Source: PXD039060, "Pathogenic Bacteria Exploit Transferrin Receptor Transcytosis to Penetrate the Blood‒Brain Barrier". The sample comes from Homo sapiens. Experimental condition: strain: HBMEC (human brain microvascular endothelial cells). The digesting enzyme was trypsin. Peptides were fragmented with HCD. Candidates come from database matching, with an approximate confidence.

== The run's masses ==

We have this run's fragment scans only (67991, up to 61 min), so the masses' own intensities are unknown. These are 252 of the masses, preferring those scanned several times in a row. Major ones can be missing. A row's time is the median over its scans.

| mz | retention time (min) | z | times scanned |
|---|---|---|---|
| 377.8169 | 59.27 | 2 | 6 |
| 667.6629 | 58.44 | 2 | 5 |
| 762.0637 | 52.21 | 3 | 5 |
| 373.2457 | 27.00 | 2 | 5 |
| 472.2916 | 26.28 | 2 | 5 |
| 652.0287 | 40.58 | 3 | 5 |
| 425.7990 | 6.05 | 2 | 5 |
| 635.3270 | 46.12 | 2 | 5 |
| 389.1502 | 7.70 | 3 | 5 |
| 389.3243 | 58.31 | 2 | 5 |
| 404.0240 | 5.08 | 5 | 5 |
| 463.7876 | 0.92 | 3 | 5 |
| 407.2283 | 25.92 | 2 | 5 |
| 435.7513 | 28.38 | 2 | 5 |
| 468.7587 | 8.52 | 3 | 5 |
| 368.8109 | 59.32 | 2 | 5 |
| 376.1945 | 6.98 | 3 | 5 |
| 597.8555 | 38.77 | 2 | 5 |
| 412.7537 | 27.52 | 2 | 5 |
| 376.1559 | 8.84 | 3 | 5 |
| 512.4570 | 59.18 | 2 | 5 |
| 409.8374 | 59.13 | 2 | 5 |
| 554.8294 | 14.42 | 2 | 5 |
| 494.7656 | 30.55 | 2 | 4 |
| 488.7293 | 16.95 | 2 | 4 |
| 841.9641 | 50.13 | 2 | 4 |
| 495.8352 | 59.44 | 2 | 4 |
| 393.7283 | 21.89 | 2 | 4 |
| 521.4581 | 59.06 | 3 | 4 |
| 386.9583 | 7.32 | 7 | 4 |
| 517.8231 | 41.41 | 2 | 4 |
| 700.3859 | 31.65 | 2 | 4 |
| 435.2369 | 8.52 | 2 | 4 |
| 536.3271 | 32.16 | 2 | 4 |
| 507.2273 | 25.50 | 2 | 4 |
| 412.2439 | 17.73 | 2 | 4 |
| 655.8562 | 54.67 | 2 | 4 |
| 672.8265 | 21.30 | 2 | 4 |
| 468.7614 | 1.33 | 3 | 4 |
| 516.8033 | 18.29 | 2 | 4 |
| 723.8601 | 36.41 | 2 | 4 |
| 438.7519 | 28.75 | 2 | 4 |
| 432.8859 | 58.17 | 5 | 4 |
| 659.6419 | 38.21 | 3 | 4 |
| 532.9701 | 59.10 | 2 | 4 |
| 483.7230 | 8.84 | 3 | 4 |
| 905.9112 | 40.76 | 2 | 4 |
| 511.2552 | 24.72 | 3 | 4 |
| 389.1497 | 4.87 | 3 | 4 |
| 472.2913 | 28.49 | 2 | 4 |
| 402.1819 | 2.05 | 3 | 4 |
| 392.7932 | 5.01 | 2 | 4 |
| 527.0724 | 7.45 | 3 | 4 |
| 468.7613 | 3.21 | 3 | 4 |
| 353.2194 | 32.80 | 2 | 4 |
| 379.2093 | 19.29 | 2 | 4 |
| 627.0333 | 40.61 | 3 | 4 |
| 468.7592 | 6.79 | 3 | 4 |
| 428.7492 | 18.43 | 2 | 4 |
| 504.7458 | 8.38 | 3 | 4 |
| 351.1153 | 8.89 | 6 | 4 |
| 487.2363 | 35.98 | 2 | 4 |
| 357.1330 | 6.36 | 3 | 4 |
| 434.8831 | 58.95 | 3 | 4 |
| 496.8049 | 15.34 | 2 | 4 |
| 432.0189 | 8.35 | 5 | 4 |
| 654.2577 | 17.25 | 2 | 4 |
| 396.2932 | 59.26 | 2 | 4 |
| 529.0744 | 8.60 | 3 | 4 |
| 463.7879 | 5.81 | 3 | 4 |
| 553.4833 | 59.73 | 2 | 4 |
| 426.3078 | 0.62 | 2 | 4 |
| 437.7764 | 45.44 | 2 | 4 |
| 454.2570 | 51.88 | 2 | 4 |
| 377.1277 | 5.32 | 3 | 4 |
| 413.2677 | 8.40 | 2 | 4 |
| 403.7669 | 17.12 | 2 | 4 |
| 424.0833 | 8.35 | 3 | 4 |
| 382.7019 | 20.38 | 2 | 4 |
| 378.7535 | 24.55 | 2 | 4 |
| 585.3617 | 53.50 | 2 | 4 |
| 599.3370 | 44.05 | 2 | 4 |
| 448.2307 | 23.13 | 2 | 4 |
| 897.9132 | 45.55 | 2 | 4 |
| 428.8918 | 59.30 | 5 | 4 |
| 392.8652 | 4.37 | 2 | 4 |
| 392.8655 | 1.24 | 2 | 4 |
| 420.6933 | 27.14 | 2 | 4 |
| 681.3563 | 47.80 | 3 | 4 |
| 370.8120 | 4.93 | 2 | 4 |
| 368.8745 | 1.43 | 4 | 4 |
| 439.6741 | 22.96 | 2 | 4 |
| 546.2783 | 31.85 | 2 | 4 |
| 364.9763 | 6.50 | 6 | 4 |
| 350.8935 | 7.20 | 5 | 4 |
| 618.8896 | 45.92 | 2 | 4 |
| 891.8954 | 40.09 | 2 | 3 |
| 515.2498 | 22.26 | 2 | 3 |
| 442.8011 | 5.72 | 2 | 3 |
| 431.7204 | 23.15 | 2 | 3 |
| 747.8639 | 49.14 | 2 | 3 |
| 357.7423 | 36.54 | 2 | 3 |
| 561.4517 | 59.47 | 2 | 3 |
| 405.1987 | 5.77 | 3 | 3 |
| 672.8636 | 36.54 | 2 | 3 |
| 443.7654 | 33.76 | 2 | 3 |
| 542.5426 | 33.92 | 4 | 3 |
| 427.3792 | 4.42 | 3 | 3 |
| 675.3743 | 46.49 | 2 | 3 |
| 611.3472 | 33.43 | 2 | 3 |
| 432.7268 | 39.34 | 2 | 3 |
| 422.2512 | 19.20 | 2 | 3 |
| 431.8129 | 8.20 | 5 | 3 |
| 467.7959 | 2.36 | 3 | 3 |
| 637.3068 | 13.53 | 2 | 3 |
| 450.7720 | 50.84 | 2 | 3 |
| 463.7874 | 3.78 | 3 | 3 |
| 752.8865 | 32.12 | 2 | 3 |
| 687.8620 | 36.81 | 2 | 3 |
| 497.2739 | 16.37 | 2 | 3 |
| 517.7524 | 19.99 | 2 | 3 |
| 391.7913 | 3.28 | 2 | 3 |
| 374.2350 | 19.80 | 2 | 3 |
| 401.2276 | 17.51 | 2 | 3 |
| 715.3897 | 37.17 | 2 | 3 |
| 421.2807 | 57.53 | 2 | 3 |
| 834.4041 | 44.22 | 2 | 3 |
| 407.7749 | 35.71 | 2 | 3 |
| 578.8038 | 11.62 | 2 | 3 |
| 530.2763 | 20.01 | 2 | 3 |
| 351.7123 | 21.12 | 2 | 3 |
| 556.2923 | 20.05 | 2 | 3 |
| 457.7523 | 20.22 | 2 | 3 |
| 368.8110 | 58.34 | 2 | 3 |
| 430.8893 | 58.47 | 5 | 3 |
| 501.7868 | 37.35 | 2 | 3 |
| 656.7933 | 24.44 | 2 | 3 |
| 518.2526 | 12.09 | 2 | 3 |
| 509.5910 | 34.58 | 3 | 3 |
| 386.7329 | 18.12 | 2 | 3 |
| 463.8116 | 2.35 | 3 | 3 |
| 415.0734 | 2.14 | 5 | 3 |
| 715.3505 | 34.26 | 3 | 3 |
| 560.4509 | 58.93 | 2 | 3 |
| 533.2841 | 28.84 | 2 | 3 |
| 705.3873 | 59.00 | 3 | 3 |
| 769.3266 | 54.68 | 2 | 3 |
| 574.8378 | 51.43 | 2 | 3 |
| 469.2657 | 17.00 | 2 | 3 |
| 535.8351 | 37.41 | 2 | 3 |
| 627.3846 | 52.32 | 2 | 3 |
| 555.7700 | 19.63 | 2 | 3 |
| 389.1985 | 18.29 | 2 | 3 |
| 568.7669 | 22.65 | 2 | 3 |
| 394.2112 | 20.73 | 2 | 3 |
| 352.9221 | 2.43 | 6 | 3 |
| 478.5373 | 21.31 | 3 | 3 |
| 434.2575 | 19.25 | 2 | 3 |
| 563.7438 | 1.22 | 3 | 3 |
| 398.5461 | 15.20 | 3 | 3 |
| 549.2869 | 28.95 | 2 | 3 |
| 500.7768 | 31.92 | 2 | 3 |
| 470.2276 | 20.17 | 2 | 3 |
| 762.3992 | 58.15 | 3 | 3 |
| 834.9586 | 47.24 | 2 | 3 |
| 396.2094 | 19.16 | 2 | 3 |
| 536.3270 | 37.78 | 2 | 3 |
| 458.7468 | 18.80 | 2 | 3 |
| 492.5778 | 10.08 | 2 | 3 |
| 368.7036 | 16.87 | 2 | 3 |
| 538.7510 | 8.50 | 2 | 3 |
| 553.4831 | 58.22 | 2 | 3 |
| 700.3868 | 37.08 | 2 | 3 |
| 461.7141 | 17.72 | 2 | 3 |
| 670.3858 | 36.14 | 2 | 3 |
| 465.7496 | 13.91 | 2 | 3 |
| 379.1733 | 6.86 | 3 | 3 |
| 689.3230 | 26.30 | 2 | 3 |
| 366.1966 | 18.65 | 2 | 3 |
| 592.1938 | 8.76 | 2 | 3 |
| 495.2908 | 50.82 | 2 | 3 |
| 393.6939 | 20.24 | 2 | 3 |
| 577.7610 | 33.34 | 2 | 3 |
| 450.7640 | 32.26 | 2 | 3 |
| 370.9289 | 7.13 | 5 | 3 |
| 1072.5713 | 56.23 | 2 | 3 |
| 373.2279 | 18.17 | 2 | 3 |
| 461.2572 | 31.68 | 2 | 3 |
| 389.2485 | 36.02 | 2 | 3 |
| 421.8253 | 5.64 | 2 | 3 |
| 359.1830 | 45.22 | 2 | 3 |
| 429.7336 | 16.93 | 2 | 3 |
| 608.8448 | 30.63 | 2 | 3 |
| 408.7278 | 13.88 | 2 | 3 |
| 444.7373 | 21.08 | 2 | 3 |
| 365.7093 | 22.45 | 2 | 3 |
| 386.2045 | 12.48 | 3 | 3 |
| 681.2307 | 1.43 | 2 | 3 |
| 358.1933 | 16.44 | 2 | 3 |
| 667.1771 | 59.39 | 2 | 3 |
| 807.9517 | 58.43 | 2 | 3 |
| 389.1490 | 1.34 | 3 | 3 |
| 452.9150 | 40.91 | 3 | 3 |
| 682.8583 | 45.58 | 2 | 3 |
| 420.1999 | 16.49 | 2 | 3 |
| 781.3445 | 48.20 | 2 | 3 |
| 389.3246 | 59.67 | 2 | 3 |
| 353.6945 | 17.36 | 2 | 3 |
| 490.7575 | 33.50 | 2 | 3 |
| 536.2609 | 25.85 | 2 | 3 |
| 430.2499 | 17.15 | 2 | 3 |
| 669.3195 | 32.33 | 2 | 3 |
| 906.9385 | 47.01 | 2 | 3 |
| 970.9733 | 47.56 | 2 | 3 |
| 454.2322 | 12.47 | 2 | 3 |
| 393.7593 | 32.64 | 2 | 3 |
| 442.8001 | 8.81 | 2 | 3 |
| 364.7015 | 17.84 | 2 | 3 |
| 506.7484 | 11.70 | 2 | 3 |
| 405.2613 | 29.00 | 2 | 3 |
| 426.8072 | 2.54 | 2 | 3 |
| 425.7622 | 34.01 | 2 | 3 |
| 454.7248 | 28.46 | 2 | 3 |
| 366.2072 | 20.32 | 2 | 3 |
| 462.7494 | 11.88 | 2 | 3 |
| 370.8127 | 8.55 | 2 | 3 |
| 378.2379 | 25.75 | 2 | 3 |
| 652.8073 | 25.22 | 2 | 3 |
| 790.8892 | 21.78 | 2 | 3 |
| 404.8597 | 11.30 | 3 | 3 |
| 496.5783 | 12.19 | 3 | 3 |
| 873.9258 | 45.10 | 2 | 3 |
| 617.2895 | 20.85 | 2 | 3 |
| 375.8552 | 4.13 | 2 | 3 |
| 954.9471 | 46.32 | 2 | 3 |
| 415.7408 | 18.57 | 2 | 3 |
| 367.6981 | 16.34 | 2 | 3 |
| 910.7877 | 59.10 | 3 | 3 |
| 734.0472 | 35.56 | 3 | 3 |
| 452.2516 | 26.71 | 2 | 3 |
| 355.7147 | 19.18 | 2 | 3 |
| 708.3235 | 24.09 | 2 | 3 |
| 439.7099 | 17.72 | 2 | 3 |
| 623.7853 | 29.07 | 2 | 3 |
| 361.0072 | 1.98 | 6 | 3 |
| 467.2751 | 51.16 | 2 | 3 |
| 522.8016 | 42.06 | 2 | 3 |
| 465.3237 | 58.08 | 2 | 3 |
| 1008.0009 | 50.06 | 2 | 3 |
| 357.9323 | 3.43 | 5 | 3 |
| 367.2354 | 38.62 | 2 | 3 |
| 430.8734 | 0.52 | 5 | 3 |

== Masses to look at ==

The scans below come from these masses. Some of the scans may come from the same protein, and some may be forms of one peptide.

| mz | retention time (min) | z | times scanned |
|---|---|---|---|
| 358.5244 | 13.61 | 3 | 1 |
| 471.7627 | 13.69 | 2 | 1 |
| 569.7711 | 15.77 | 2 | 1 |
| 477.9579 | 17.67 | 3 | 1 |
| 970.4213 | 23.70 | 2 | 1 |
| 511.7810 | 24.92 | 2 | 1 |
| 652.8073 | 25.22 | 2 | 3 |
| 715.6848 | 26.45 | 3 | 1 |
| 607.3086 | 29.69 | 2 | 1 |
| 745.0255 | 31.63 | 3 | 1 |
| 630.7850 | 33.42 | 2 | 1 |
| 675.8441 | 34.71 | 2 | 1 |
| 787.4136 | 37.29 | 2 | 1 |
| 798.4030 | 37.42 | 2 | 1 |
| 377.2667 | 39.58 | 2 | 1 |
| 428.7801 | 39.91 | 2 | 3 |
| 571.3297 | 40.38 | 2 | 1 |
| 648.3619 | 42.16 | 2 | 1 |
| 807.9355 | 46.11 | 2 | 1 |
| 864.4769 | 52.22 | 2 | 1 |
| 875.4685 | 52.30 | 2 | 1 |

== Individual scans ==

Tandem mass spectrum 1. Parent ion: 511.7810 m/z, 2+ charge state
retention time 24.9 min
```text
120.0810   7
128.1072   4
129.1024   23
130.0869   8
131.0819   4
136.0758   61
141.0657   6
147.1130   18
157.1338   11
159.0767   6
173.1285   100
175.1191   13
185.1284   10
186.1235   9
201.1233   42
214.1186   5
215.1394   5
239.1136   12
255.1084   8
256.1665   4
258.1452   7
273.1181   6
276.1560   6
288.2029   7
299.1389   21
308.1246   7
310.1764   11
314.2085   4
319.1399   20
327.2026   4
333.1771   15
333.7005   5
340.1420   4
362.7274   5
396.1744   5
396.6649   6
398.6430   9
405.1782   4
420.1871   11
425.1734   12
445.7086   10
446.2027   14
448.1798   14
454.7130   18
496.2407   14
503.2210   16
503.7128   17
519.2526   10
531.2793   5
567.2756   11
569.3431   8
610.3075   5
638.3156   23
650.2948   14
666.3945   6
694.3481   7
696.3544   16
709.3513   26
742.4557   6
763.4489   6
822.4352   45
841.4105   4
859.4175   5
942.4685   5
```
Best hit: TVLAAAYGEK - very high
Peak labels: 129.10 y1-H2O, 130.09 y1-NH3, 136.08 imm Y, 147.11 y1, 157.13 internal LA-CO, 173.13 a2, 185.13 internal LA, 201.12 b2, 214.12 internal AAA, 256.17 internal LAA, 258.15 y2-H2O, 276.16 y2, 314.21 b3, 327.20 internal LAAA, 333.18 y3, 496.24 y4, 567.28 y5, 638.32 y6, 709.35 y7, 822.44 y8

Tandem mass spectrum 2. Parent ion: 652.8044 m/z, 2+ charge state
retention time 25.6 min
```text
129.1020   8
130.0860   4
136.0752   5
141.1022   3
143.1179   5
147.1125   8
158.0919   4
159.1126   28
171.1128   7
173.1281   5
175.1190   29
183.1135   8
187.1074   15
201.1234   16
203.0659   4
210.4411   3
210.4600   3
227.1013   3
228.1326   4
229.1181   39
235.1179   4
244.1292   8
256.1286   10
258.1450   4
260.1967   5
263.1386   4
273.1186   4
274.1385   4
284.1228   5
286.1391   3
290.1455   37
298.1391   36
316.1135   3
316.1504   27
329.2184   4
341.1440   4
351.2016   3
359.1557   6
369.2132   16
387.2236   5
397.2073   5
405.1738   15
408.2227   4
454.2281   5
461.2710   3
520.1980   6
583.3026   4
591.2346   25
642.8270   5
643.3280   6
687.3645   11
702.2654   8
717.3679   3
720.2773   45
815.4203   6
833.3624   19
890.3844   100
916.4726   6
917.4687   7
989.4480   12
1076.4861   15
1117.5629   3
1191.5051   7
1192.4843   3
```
Best hit: LDSVGIEADDDR - very high
Peak labels: 143.12 internal GI-CO, 158.09 y1-NH3, 159.11 internal SV-CO, 171.11 internal GI, 175.12 y1, 187.11 internal SV, 201.12 a2, 203.07 internal DS, 229.12 b2, 244.13 internal SVG, 273.12 y2-NH3, 290.15 y2, 298.14 b3-H2O, 316.11 internal EAD, 316.15 b3, 359.16 internal DSVG, 397.21 b4-H2O, 405.17 y3, 454.23 b5-H2O, 520.20 y4, 591.23 y5, 702.27 y6-H2O, 720.28 y6, 833.36 y7, 890.38 y8, 989.45 y9, 1076.49 y10, 1191.51 y11

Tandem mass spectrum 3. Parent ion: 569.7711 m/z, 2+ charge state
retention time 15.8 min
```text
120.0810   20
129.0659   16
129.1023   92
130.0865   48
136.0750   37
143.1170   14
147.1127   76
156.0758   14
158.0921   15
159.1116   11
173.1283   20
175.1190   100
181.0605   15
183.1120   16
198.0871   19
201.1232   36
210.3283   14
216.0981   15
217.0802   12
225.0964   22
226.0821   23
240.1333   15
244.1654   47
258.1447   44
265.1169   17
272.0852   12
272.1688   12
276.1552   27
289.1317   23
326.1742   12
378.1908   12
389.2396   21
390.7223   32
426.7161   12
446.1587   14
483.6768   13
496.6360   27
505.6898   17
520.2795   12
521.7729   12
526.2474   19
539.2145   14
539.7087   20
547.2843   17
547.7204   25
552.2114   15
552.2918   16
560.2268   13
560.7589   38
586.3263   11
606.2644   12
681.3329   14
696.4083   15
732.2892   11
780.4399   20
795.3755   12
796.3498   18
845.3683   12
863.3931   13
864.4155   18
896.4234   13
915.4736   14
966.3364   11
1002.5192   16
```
Best hit: QNTNEYLEK - high
Peak labels: 129.10 y1-H2O, 130.09 y1-NH3, 136.08 imm Y, 147.11 y1, 225.10 b2-H2O, 226.08 b2-NH3, 258.14 y2-H2O, 276.16 y2, 389.24 y3, 552.29 y4, 560.76 p-H2O++, 681.33 y5, 732.29 b6-H2O, 795.38 y6, 845.37 b7-H2O, 863.39 b7, 896.42 y7

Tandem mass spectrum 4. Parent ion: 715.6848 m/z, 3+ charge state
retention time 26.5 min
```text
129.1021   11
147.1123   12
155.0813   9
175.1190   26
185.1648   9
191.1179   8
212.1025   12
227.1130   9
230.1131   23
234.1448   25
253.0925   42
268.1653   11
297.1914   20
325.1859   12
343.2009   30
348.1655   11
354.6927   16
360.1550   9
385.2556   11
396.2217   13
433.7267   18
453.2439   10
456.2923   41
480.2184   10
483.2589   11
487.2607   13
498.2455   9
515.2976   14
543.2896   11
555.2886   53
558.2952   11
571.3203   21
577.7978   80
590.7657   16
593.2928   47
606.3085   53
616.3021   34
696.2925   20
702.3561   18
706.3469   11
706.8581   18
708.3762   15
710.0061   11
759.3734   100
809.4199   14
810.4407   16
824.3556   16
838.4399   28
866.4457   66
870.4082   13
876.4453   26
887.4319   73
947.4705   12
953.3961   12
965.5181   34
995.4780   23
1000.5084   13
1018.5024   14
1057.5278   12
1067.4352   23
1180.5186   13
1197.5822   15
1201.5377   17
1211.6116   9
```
Best hit: HDLNTDQENLVGTHDAPIR - very high
Peak labels: 175.12 y1, 253.09 b2, 348.17 b3-H2O, 354.69 y6++, 385.26 y3, 433.73 y8++, 456.29 y4, 480.22 b4, 483.26 y9++, 571.32 y5, 590.77 b10++, 696.29 b6, 708.38 y6, 710.01 p-NH3+++, 809.42 y7, 824.36 b7, 866.45 y8, 953.40 b8, 965.52 y9, 995.48 y18-H2O++, 1067.44 b9, 1180.52 b10

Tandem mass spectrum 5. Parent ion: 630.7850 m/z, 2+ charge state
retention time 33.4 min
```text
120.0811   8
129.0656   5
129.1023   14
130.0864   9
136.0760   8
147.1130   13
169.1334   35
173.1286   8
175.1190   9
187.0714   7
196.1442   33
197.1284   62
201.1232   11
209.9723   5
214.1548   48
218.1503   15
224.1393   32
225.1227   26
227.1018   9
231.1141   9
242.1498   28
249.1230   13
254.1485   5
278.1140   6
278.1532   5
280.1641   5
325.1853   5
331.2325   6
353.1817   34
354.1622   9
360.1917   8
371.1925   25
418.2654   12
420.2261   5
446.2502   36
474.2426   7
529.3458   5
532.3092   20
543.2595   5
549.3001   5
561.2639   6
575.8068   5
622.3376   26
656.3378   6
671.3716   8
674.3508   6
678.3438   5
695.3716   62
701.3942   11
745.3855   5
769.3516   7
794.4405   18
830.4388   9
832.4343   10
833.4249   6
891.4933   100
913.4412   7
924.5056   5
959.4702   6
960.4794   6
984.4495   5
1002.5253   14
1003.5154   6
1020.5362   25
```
Best hit: EFSQSFDAAMK - high
Peak labels: 120.08 imm F, 129.10 y1-H2O, 130.09 y1-NH3, 147.11 y1, 249.12 a2, 278.15 y2, 420.23 y4, 769.35 y7, 984.45 y9

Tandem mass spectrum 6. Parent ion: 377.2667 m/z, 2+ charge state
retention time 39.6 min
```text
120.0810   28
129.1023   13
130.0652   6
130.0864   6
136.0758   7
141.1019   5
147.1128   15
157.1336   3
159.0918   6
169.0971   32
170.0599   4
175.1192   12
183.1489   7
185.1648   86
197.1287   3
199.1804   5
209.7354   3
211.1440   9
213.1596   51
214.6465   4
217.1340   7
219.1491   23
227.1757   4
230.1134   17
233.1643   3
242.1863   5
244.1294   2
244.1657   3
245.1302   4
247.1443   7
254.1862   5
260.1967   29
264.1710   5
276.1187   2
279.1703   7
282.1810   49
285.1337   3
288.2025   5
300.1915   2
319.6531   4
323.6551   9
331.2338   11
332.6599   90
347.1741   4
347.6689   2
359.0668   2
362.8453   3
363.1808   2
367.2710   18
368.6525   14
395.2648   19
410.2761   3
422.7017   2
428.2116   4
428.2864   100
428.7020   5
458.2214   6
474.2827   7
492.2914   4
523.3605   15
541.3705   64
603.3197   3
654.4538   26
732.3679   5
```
Best hit: VLIPALK - low / VLLPAIK - low
Peak labels under the best match: 129.10 y1-H2O, 130.09 y1-NH3, 141.10 internal PA-CO, 147.11 y1, 169.10 internal PA, 183.15 internal IP-CO, 185.16 a2, 199.18 internal LI-CO, 211.14 internal IP, 213.16 b2, 214.65 y4++, 227.18 internal LI, 242.19 y2-H2O, 260.20 y2, 282.18 internal IPA, 331.23 y3, 395.26 internal LIPA, 410.28 y4-H2O, 428.29 y4, 541.37 y5, 654.45 y6

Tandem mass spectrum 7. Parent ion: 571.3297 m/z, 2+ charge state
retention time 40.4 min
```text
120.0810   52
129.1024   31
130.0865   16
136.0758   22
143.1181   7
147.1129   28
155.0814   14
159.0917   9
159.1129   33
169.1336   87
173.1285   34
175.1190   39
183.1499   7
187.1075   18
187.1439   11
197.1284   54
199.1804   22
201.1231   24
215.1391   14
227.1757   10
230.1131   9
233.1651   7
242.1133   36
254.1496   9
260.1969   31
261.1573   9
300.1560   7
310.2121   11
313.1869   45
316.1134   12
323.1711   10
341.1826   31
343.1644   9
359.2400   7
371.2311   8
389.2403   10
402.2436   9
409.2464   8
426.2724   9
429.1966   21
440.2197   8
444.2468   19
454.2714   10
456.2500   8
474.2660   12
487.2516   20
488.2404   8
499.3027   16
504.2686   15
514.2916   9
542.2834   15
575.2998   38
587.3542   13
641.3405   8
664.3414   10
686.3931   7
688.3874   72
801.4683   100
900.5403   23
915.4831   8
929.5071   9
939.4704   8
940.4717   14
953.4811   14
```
Best hit: SGPVILADEIK - very high
Peak labels: 129.10 y1-H2O, 130.09 y1-NH3, 147.11 y1, 242.11 b3, 254.15 internal GPV, 260.20 y2, 300.16 internal LAD, 310.21 internal PVI, 313.19 a4, 316.11 internal ADE, 323.17 b4-H2O, 341.18 b4, 371.23 y3-H2O, 389.24 y3, 426.27 a5, 429.20 internal LADE, 454.27 b5, 499.30 y9++, 504.27 y4, 575.30 y5, 688.39 y6, 801.47 y7, 900.54 y8

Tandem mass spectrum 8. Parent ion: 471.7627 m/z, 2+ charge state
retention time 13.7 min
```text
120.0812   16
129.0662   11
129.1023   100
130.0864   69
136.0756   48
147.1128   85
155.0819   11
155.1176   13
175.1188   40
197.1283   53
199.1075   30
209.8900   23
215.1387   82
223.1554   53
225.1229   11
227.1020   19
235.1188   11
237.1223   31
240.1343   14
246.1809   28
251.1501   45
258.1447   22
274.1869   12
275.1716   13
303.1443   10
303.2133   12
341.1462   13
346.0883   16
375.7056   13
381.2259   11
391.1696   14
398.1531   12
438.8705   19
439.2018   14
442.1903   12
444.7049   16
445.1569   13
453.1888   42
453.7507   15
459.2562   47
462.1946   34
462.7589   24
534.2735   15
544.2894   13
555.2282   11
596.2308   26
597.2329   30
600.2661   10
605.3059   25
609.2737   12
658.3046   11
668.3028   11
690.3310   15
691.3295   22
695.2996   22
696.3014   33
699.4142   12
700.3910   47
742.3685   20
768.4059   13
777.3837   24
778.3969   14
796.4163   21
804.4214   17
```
Best hit: EIYRPHK - moderate
Peak labels: 129.10 y1-H2O, 130.09 y1-NH3, 136.08 imm Y, 147.11 y1, 215.14 a2, 225.12 b2-H2O, 381.23 y3, 462.76 p-H2O++, 544.29 b4-H2O, 700.39 y5, 778.40 b6-H2O, 796.42 b6

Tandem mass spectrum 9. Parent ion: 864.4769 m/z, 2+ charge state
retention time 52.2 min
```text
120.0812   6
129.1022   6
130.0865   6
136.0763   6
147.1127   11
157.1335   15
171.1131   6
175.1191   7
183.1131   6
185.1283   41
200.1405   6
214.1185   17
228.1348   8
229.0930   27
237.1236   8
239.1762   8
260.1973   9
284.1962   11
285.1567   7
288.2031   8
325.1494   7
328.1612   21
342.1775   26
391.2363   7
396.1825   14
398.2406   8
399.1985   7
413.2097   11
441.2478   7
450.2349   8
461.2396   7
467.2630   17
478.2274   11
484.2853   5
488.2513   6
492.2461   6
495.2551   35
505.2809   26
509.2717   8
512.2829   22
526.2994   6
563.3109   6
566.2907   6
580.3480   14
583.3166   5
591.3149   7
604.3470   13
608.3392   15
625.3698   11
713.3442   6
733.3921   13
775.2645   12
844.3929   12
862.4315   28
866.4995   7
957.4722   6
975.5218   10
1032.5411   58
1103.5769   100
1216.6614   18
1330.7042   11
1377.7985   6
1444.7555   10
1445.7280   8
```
Best hit: LAVNNIAGIEEVNMIK - very high
Peak labels: 129.10 y1-H2O, 130.09 y1-NH3, 147.11 y1, 157.13 a2, 171.11 internal AV, 185.13 b2, 200.14 internal NI-CO, 214.12 internal VN, 228.13 internal NI, 229.09 internal NN, 260.20 y2, 284.20 b3, 285.16 internal AVN, 328.16 internal VNN, 342.18 internal NNI, 391.24 y3, 398.24 b4, 399.20 internal AVNN, 441.25 internal VNNI, 484.29 a5, 488.25 y4-NH3, 495.26 b5-NH3, 505.28 y4, 512.28 b5, 604.35 y5, 608.34 b6-NH3, 625.37 b6, 733.39 y6, 862.43 y7, 975.52 y8, 1032.54 y9, 1103.58 y10, 1216.66 y11, 1330.70 y12, 1444.76 y13

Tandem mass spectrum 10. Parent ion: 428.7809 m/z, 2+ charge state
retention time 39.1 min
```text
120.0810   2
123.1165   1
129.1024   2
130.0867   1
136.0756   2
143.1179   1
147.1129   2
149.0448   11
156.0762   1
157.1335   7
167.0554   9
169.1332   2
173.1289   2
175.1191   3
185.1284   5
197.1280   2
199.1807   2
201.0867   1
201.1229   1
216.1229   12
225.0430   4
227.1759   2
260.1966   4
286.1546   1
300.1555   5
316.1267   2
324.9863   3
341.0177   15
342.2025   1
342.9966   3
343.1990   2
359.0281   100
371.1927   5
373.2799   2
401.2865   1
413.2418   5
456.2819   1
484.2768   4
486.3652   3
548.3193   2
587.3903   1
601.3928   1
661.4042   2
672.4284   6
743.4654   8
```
Best hit: IAADILIK - very high
Peak labels: 129.10 y1-H2O, 130.09 y1-NH3, 147.11 y1, 157.13 a2, 185.13 b2, 260.20 y2, 343.20 a4, 371.19 b4, 373.28 y3, 456.28 a5, 484.28 b5, 486.37 y4, 601.39 y5, 672.43 y6, 743.47 y7

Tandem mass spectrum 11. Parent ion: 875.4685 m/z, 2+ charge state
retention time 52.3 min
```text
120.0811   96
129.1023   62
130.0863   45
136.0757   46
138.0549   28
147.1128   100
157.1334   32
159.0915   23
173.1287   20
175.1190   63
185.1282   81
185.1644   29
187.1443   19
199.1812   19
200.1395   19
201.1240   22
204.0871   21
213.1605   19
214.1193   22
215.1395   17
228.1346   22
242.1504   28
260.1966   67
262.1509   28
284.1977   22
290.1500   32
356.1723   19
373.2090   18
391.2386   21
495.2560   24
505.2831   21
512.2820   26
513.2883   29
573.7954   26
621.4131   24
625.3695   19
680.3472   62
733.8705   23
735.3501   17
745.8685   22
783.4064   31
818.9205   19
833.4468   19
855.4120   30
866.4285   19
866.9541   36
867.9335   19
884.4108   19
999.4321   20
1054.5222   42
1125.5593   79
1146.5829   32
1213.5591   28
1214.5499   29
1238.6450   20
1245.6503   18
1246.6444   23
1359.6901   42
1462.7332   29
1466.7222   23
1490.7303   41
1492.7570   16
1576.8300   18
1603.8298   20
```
Against scan 9, this peptide measures about 21.98 Da heavier. The peaks in common include that scan's b2, b3, b5, b6, y1, y2, y3 and y4. Moved by the same mass: scan 9's y7 to 884.41, y9 to 1054.52, y10 to 1125.56, y11 to 1238.65, y13 to 1466.72.
Best hit: LAVNNIAGIEEVNMIK with a sodium ion in place of a proton (+21.982 Da) (unlocalised) - high
Peak labels: 129.10 y1-H2O, 130.09 y1-NH3, 147.11 y1, 157.13 a2, 185.13 b2, 200.14 internal NI-CO, 214.12 internal VN, 228.13 internal NI, 242.15 internal IAG, 260.20 y2, 284.20 b3, 391.24 y3, 495.26 b5-NH3, 505.28 y4, 512.28 b5, 625.37 b6, 733.87 y13++, 783.41 y14++, 818.92 y15++, 866.95 p-NH3++, 884.41 y7, 1054.52 y9, 1125.56 y10, 1146.58 b11, 1238.65 y11, 1245.65 b12, 1246.64 b12 13C, 1359.69 b13, 1462.73 a14, 1466.72 y13, 1490.73 b14, 1603.83 b15

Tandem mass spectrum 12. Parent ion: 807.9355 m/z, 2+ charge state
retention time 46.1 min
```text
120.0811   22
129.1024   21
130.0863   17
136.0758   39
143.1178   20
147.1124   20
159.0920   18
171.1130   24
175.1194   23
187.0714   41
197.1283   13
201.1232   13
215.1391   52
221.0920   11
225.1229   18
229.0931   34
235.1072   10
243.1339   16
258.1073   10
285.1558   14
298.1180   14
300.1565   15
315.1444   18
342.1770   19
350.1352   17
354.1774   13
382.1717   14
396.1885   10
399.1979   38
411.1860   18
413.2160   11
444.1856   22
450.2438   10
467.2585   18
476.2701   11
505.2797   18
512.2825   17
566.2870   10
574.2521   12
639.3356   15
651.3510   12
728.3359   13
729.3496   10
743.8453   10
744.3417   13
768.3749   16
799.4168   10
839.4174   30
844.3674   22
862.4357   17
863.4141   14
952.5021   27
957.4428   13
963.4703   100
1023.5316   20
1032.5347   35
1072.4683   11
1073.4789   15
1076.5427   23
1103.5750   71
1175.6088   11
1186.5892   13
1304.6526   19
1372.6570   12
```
Relative to scan 9, this peptide measures about 113.08 Da lighter. Shared peaks include scan 9's y1, y4, y7, y9 and y10. Moved by the same mass: that scan's b3 to 171.11 (b2 here), b4 to 285.16 (b3 here), b5 to 399.20 (b4 here), b6 to 512.28 (b5 here).
Best hit: AVNNIAGIEEVNMIK - very high
Peak labels: 129.10 y1-H2O, 130.09 y1-NH3, 143.12 a2, 147.11 y1, 171.11 b2, 285.16 b3, 300.16 internal GIE, 342.18 internal NNI, 382.17 b4-NH3, 399.20 b4, 413.22 internal NNIA, 505.28 y4, 512.28 b5, 566.29 b6-NH3, 799.42 p-NH3++, 862.44 y7, 1032.53 y9, 1103.58 y10

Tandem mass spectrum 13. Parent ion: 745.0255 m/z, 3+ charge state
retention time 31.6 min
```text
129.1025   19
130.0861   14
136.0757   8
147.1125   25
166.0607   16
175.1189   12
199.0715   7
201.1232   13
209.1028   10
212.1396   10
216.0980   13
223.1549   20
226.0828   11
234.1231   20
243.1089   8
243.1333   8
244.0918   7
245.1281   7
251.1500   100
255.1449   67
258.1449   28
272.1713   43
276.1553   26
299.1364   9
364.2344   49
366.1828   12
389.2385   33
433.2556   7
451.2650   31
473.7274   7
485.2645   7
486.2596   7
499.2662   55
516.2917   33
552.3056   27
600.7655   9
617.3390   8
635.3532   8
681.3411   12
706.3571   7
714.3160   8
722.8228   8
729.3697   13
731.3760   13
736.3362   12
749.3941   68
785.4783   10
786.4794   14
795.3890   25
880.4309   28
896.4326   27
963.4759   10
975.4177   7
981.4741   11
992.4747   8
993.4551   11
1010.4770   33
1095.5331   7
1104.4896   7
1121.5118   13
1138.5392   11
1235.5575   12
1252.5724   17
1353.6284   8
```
Relative to scan 3, this peptide measures about 1094.53 Da heavier. Recurring here: that scan's y1, y2, y3, y4, y5, y6 and y7.
Best hit: LHISPSNMTNQNTNEYLEK - very high
Peak labels: 129.10 y1-H2O, 130.09 y1-NH3, 136.08 imm Y, 147.11 y1, 201.12 internal IS, 216.10 internal TN, 223.15 a2, 226.08 internal NE-H2O, 243.11 internal NQ, 243.13 internal LE, 244.09 internal NE, 251.15 b2, 258.14 y2-H2O, 276.16 y2, 299.14 internal PSN, 364.23 b3, 389.24 y3, 433.26 b4-H2O, 451.27 b4, 552.31 y4, 617.34 b6-H2O, 635.35 b6, 681.34 y5, 731.38 b7-H2O, 749.39 b7, 795.39 y6, 880.43 b8, 896.43 y7, 963.48 b9-H2O, 981.47 b9, 992.47 y8-H2O, 993.46 y8-NH3, 1010.48 y8, 1095.53 b10, 1121.51 y9-NH3, 1138.54 y9, 1235.56 y10-NH3, 1252.57 y10, 1353.63 y11

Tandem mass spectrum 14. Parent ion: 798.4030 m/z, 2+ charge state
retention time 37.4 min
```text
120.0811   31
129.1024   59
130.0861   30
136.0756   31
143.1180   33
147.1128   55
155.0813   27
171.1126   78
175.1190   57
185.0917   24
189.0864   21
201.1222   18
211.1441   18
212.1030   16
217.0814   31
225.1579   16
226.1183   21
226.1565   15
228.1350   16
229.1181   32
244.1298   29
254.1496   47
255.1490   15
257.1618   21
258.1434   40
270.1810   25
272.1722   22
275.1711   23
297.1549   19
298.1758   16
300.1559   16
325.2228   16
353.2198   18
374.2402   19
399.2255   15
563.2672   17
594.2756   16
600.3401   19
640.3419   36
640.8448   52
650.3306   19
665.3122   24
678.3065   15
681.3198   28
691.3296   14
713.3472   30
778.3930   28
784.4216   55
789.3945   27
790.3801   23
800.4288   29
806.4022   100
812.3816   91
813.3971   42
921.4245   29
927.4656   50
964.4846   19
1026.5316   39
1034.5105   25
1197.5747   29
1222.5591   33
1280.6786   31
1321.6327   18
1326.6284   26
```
Best hit: VAVEYLDPSPEVQK with a sodium ion in place of a proton (+21.982 Da); the site is not settled - high
Peak labels: 129.10 y1-H2O, 130.09 y1-NH3, 136.08 imm Y, 143.12 a2, 147.11 y1, 171.11 b2, 257.16 y2-H2O, 258.14 y2-NH3, 270.18 b3, 275.17 y2, 300.16 internal AVE, 374.24 y3, 399.23 b4, 600.34 y5, 713.35 y12++, 784.42 y7, 789.39 p-H2O++, 812.38 b7, 921.42 y8, 1034.51 y9, 1197.57 y10, 1222.56 b11, 1321.63 b12, 1326.63 y11

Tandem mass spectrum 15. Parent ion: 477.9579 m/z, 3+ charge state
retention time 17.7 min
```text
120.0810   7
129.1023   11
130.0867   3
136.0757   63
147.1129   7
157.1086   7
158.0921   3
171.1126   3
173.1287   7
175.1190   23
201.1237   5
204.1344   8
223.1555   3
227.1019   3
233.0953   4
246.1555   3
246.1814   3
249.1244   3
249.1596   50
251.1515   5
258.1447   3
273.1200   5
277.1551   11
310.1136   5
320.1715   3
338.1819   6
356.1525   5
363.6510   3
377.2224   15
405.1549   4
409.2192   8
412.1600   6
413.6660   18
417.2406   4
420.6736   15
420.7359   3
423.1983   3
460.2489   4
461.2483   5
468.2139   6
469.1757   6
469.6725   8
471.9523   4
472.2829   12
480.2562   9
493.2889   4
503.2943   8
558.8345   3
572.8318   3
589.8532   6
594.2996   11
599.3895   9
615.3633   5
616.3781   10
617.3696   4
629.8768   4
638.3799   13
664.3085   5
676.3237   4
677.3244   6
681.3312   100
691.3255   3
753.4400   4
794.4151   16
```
Best hit: RPPAAPSRPTIIR - high
Peak labels: 157.11 y1-H2O, 158.09 y1-NH3, 175.12 y1, 417.24 b8++, 471.95 p-H2O+++, 472.28 p-NH3+++, 493.29 b5, 572.83 b11++, 589.85 y11++, 599.39 y5, 638.38 y12++

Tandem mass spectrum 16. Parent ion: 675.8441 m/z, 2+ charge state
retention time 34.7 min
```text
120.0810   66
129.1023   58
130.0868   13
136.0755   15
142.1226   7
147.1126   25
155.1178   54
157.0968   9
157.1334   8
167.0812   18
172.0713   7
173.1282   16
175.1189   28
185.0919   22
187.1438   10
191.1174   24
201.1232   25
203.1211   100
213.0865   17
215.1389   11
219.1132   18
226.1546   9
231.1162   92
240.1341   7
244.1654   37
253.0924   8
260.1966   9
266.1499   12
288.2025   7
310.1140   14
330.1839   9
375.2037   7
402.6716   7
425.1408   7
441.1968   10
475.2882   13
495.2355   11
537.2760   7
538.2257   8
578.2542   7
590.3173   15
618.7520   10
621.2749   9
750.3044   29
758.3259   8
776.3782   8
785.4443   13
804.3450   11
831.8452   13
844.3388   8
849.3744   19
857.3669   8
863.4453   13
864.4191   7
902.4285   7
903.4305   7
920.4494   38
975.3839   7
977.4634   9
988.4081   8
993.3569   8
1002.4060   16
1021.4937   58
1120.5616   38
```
Best hit: VMVTGSWDQTVK - very high
Peak labels: 129.10 y1-H2O, 130.09 y1-NH3, 147.11 y1, 203.12 a2, 231.12 b2, 330.18 b3, 475.29 y4, 590.32 y5, 902.43 y8-H2O, 903.43 y8-H2O 13C, 920.45 y8, 1021.49 y9, 1120.56 y10

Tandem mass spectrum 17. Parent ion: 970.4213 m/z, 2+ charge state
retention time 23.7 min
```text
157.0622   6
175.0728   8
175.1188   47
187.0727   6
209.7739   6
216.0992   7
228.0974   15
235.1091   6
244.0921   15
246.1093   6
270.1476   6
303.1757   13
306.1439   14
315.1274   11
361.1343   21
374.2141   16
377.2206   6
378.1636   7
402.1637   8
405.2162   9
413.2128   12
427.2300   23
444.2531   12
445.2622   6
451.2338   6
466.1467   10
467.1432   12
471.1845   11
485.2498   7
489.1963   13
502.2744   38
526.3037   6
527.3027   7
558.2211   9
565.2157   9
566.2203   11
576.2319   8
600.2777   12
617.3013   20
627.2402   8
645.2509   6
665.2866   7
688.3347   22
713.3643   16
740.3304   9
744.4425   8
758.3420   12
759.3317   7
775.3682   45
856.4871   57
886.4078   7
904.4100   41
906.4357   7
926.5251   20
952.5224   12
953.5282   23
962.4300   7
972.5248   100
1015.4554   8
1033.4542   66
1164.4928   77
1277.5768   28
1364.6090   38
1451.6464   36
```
Best hit: SSADQSSLMEESADQAQR - very high
Peak labels: 157.06 b2-H2O, 175.07 b2, 175.12 y1, 187.07 internal AD, 216.10 internal QS, 228.10 b3-H2O, 244.09 internal DQ, 246.11 b3, 303.18 y2, 315.13 internal ADQ, 361.13 b4, 374.21 y3, 402.16 internal SADQ, 471.18 b5-H2O, 485.25 y4-NH3, 489.20 b5, 502.27 y4, 558.22 b6-H2O, 576.23 b6, 600.28 y5-NH3, 617.30 y5, 645.25 b7-H2O, 688.33 y6, 775.37 y7, 886.41 y8-H2O, 904.41 y8, 1015.46 y9-H2O, 1033.45 y9, 1164.49 y10, 1277.58 y11, 1364.61 y12, 1451.65 y13

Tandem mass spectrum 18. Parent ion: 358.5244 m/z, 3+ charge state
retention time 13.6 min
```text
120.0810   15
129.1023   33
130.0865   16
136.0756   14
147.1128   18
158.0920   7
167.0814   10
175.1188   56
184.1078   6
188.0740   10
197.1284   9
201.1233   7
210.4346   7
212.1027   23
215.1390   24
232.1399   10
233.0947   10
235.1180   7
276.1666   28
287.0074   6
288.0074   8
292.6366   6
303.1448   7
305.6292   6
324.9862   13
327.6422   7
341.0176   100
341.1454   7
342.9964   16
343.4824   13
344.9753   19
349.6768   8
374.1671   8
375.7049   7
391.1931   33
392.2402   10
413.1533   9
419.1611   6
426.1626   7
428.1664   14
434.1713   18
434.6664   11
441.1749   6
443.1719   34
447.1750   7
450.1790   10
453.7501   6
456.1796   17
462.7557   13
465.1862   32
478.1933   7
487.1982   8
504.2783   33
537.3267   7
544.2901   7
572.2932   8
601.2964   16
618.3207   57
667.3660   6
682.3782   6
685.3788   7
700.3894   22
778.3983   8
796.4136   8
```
Best hit: MEIYRPHK - high
Peak labels: 129.10 y1-H2O, 130.09 y1-NH3, 136.08 imm Y, 147.11 y1, 233.09 a2, 374.17 b3, 462.76 y7-H2O++, 537.33 y4, 700.39 y5

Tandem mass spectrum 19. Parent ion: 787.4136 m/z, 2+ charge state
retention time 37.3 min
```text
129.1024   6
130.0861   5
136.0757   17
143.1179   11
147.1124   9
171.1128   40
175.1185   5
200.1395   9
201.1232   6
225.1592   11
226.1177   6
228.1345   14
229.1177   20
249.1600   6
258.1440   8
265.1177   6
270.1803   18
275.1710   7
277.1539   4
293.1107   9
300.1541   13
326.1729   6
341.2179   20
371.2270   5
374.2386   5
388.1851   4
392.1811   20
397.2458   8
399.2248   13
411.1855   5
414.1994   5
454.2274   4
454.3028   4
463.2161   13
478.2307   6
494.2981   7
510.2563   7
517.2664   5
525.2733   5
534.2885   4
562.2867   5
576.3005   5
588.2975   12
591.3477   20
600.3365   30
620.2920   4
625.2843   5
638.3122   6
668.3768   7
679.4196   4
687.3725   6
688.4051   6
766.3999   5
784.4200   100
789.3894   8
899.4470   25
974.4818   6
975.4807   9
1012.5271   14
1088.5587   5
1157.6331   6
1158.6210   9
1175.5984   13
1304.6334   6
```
Relative to scan 14, this peptide measures about 21.98 Da lighter. Recurring here: scan 14's b2, b3, b4, y1, y2, y3, y5 and y7. Shifted by that mass: scan 14's y8 to 899.45, y9 to 1012.53, y10 to 1175.60, y11 to 1304.63.
Best hit: VAVEYLDPSPEVQK - very high
Peak labels: 129.10 y1-H2O, 130.09 y1-NH3, 136.08 imm Y, 143.12 a2, 147.11 y1, 171.11 b2, 200.14 internal VQ-CO, 201.12 internal VE-CO, 228.13 internal VQ, 229.12 internal VE, 249.16 internal YL-CO, 258.14 y2-NH3, 265.12 internal EY-CO, 270.18 b3, 275.17 y2, 277.15 internal YL, 293.11 internal EY, 300.15 internal AVE, 326.17 internal LDP, 371.23 a4, 374.24 y3, 392.18 internal VEY, 399.22 b4, 411.19 internal PSPE, 454.23 internal PEVQ, 463.22 internal AVEY, 510.26 internal PSPEV, 534.29 a5, 562.29 b5, 588.30 y10++, 600.34 y5, 638.31 internal PSPEVQ, 687.37 y6, 766.40 y7-H2O, 784.42 y7, 899.45 y8, 974.48 b9, 1012.53 y9, 1175.60 y10, 1304.63 y11

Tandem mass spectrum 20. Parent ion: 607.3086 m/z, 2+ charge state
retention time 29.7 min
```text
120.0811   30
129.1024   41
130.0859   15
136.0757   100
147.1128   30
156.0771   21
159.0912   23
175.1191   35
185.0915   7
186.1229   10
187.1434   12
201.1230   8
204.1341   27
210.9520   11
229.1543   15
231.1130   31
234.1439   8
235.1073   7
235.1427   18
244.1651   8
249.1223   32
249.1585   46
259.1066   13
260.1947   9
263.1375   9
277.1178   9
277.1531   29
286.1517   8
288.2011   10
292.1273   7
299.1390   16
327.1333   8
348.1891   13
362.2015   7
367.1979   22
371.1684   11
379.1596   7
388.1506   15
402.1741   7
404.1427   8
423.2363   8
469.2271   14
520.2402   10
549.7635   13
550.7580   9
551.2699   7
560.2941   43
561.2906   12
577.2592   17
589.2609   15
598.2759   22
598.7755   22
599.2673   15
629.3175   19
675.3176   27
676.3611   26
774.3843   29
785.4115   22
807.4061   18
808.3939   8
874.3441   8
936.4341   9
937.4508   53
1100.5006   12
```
Best hit: IYYVDHFTR - very high
Peak labels: 120.08 imm F, 136.08 imm Y, 175.12 y1, 249.16 a2, 277.15 b2, 423.24 y3, 469.23 y7++, 520.24 b8++, 550.76 y8++, 560.29 y4, 598.78 p-NH3++, 675.32 y5, 774.38 y6, 937.45 y7, 1100.50 y8

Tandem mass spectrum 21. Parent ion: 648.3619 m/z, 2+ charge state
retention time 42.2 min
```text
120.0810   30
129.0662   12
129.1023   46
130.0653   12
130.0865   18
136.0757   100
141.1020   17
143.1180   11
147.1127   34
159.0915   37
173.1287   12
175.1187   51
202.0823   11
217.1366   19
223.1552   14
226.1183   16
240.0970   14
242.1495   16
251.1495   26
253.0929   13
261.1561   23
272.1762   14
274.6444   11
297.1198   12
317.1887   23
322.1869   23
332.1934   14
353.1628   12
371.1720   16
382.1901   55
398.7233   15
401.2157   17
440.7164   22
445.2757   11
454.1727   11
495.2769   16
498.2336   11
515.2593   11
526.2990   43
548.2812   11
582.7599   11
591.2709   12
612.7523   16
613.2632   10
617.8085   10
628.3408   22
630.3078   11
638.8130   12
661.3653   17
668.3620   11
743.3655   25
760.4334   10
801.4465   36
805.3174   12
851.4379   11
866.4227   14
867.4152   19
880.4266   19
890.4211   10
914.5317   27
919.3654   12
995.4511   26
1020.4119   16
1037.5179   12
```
Best hit: MLHLLQDLANK - very high
Peak labels: 129.10 y1-H2O, 130.09 y1-NH3, 147.11 y1, 217.14 a2, 261.16 y2, 332.19 y3, 382.19 b3, 445.28 y4, 495.28 b4, 526.30 y9++, 801.45 y7, 851.44 b7, 914.53 y8

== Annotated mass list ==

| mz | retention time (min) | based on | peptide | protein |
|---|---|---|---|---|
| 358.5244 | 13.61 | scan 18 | MEIYRPHK | HDAC1 (or a close relative) |
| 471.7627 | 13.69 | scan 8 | EIYRPHK (uncertain) | HDAC1 (or a close relative), if the peptide is right |
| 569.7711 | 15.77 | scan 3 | QNTNEYLEK | HDAC1 |
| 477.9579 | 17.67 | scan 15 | RPPAAPSRPTIIR | DNM2 |
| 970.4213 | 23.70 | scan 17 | SSADQSSLMEESADQAQR | DNM2 |
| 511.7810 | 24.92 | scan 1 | TVLAAAYGEK | HEATR1 |
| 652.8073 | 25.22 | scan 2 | LDSVGIEADDDR | RPLP2 |
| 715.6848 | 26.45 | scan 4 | HDLNTDQENLVGTHDAPIR | BUB3 |
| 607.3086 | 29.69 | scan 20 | IYYVDHFTR | ITCH |
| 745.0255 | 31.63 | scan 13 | LHISPSNMTNQNTNEYLEK | HDAC1 |
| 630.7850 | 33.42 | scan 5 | EFSQSFDAAMK | UCHL5 |
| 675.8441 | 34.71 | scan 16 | VMVTGSWDQTVK | BUB3 |
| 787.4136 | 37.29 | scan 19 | VAVEYLDPSPEVQK | BUB3 |
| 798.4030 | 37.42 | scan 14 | VAVEYLDPSPEVQK + a sodium ion in place of a proton (+21.982 Da) (site open) | BUB3 |
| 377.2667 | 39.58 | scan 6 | VLIPALK (I or L uncertain) | HEATR1 (or a close relative) |
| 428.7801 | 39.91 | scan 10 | IAADILIK | HEATR1 |
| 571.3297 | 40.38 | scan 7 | SGPVILADEIK | ARFIP1 |
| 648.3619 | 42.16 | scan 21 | MLHLLQDLANK | IARS2 |
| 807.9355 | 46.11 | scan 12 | AVNNIAGIEEVNMIK | BTF3L4 |
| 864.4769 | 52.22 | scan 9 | LAVNNIAGIEEVNMIK | BTF3L4 |
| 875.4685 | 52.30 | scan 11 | LAVNNIAGIEEVNMIK plus a sodium ion in place of a proton (+21.982 Da), site not determined | BTF3L4 |

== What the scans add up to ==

- Scans 1, 6 and 10: 3 peptides of HEAT repeat-containing protein 1 (HEATR1, Q9H583). These scans cover residues 578-585, 1427-1436 and 1821-1827 of its 2144 residues. 1 of the peptides could also come from a close relative.
- Scans 3, 13 and 18: 3 peptides of Histone deacetylase 1 (HDAC1, Q13547). These scans cover residues 51-58 and 343-361 of its 482 residues. 1 of the peptides could also come from a close relative. Scan 8 may belong here too.
- Scans 4, 14, 16 and 19: 3 peptides of Mitotic checkpoint protein BUB3 (BUB3, O43684). These scans cover residues 82-100, 110-121 and 203-216 of its 328 residues.
- Scans 9, 11 and 12: 2 peptides of Transcription factor BTF3 homolog 4 (BTF3L4, Q96K17). These scans cover residues 46-61 of its 158 residues.
- Scans 15 and 17: 2 peptides of Dynamin-2 (DNM2, P50570). These scans cover residues 701-718 and 850-862 of its 870 residues.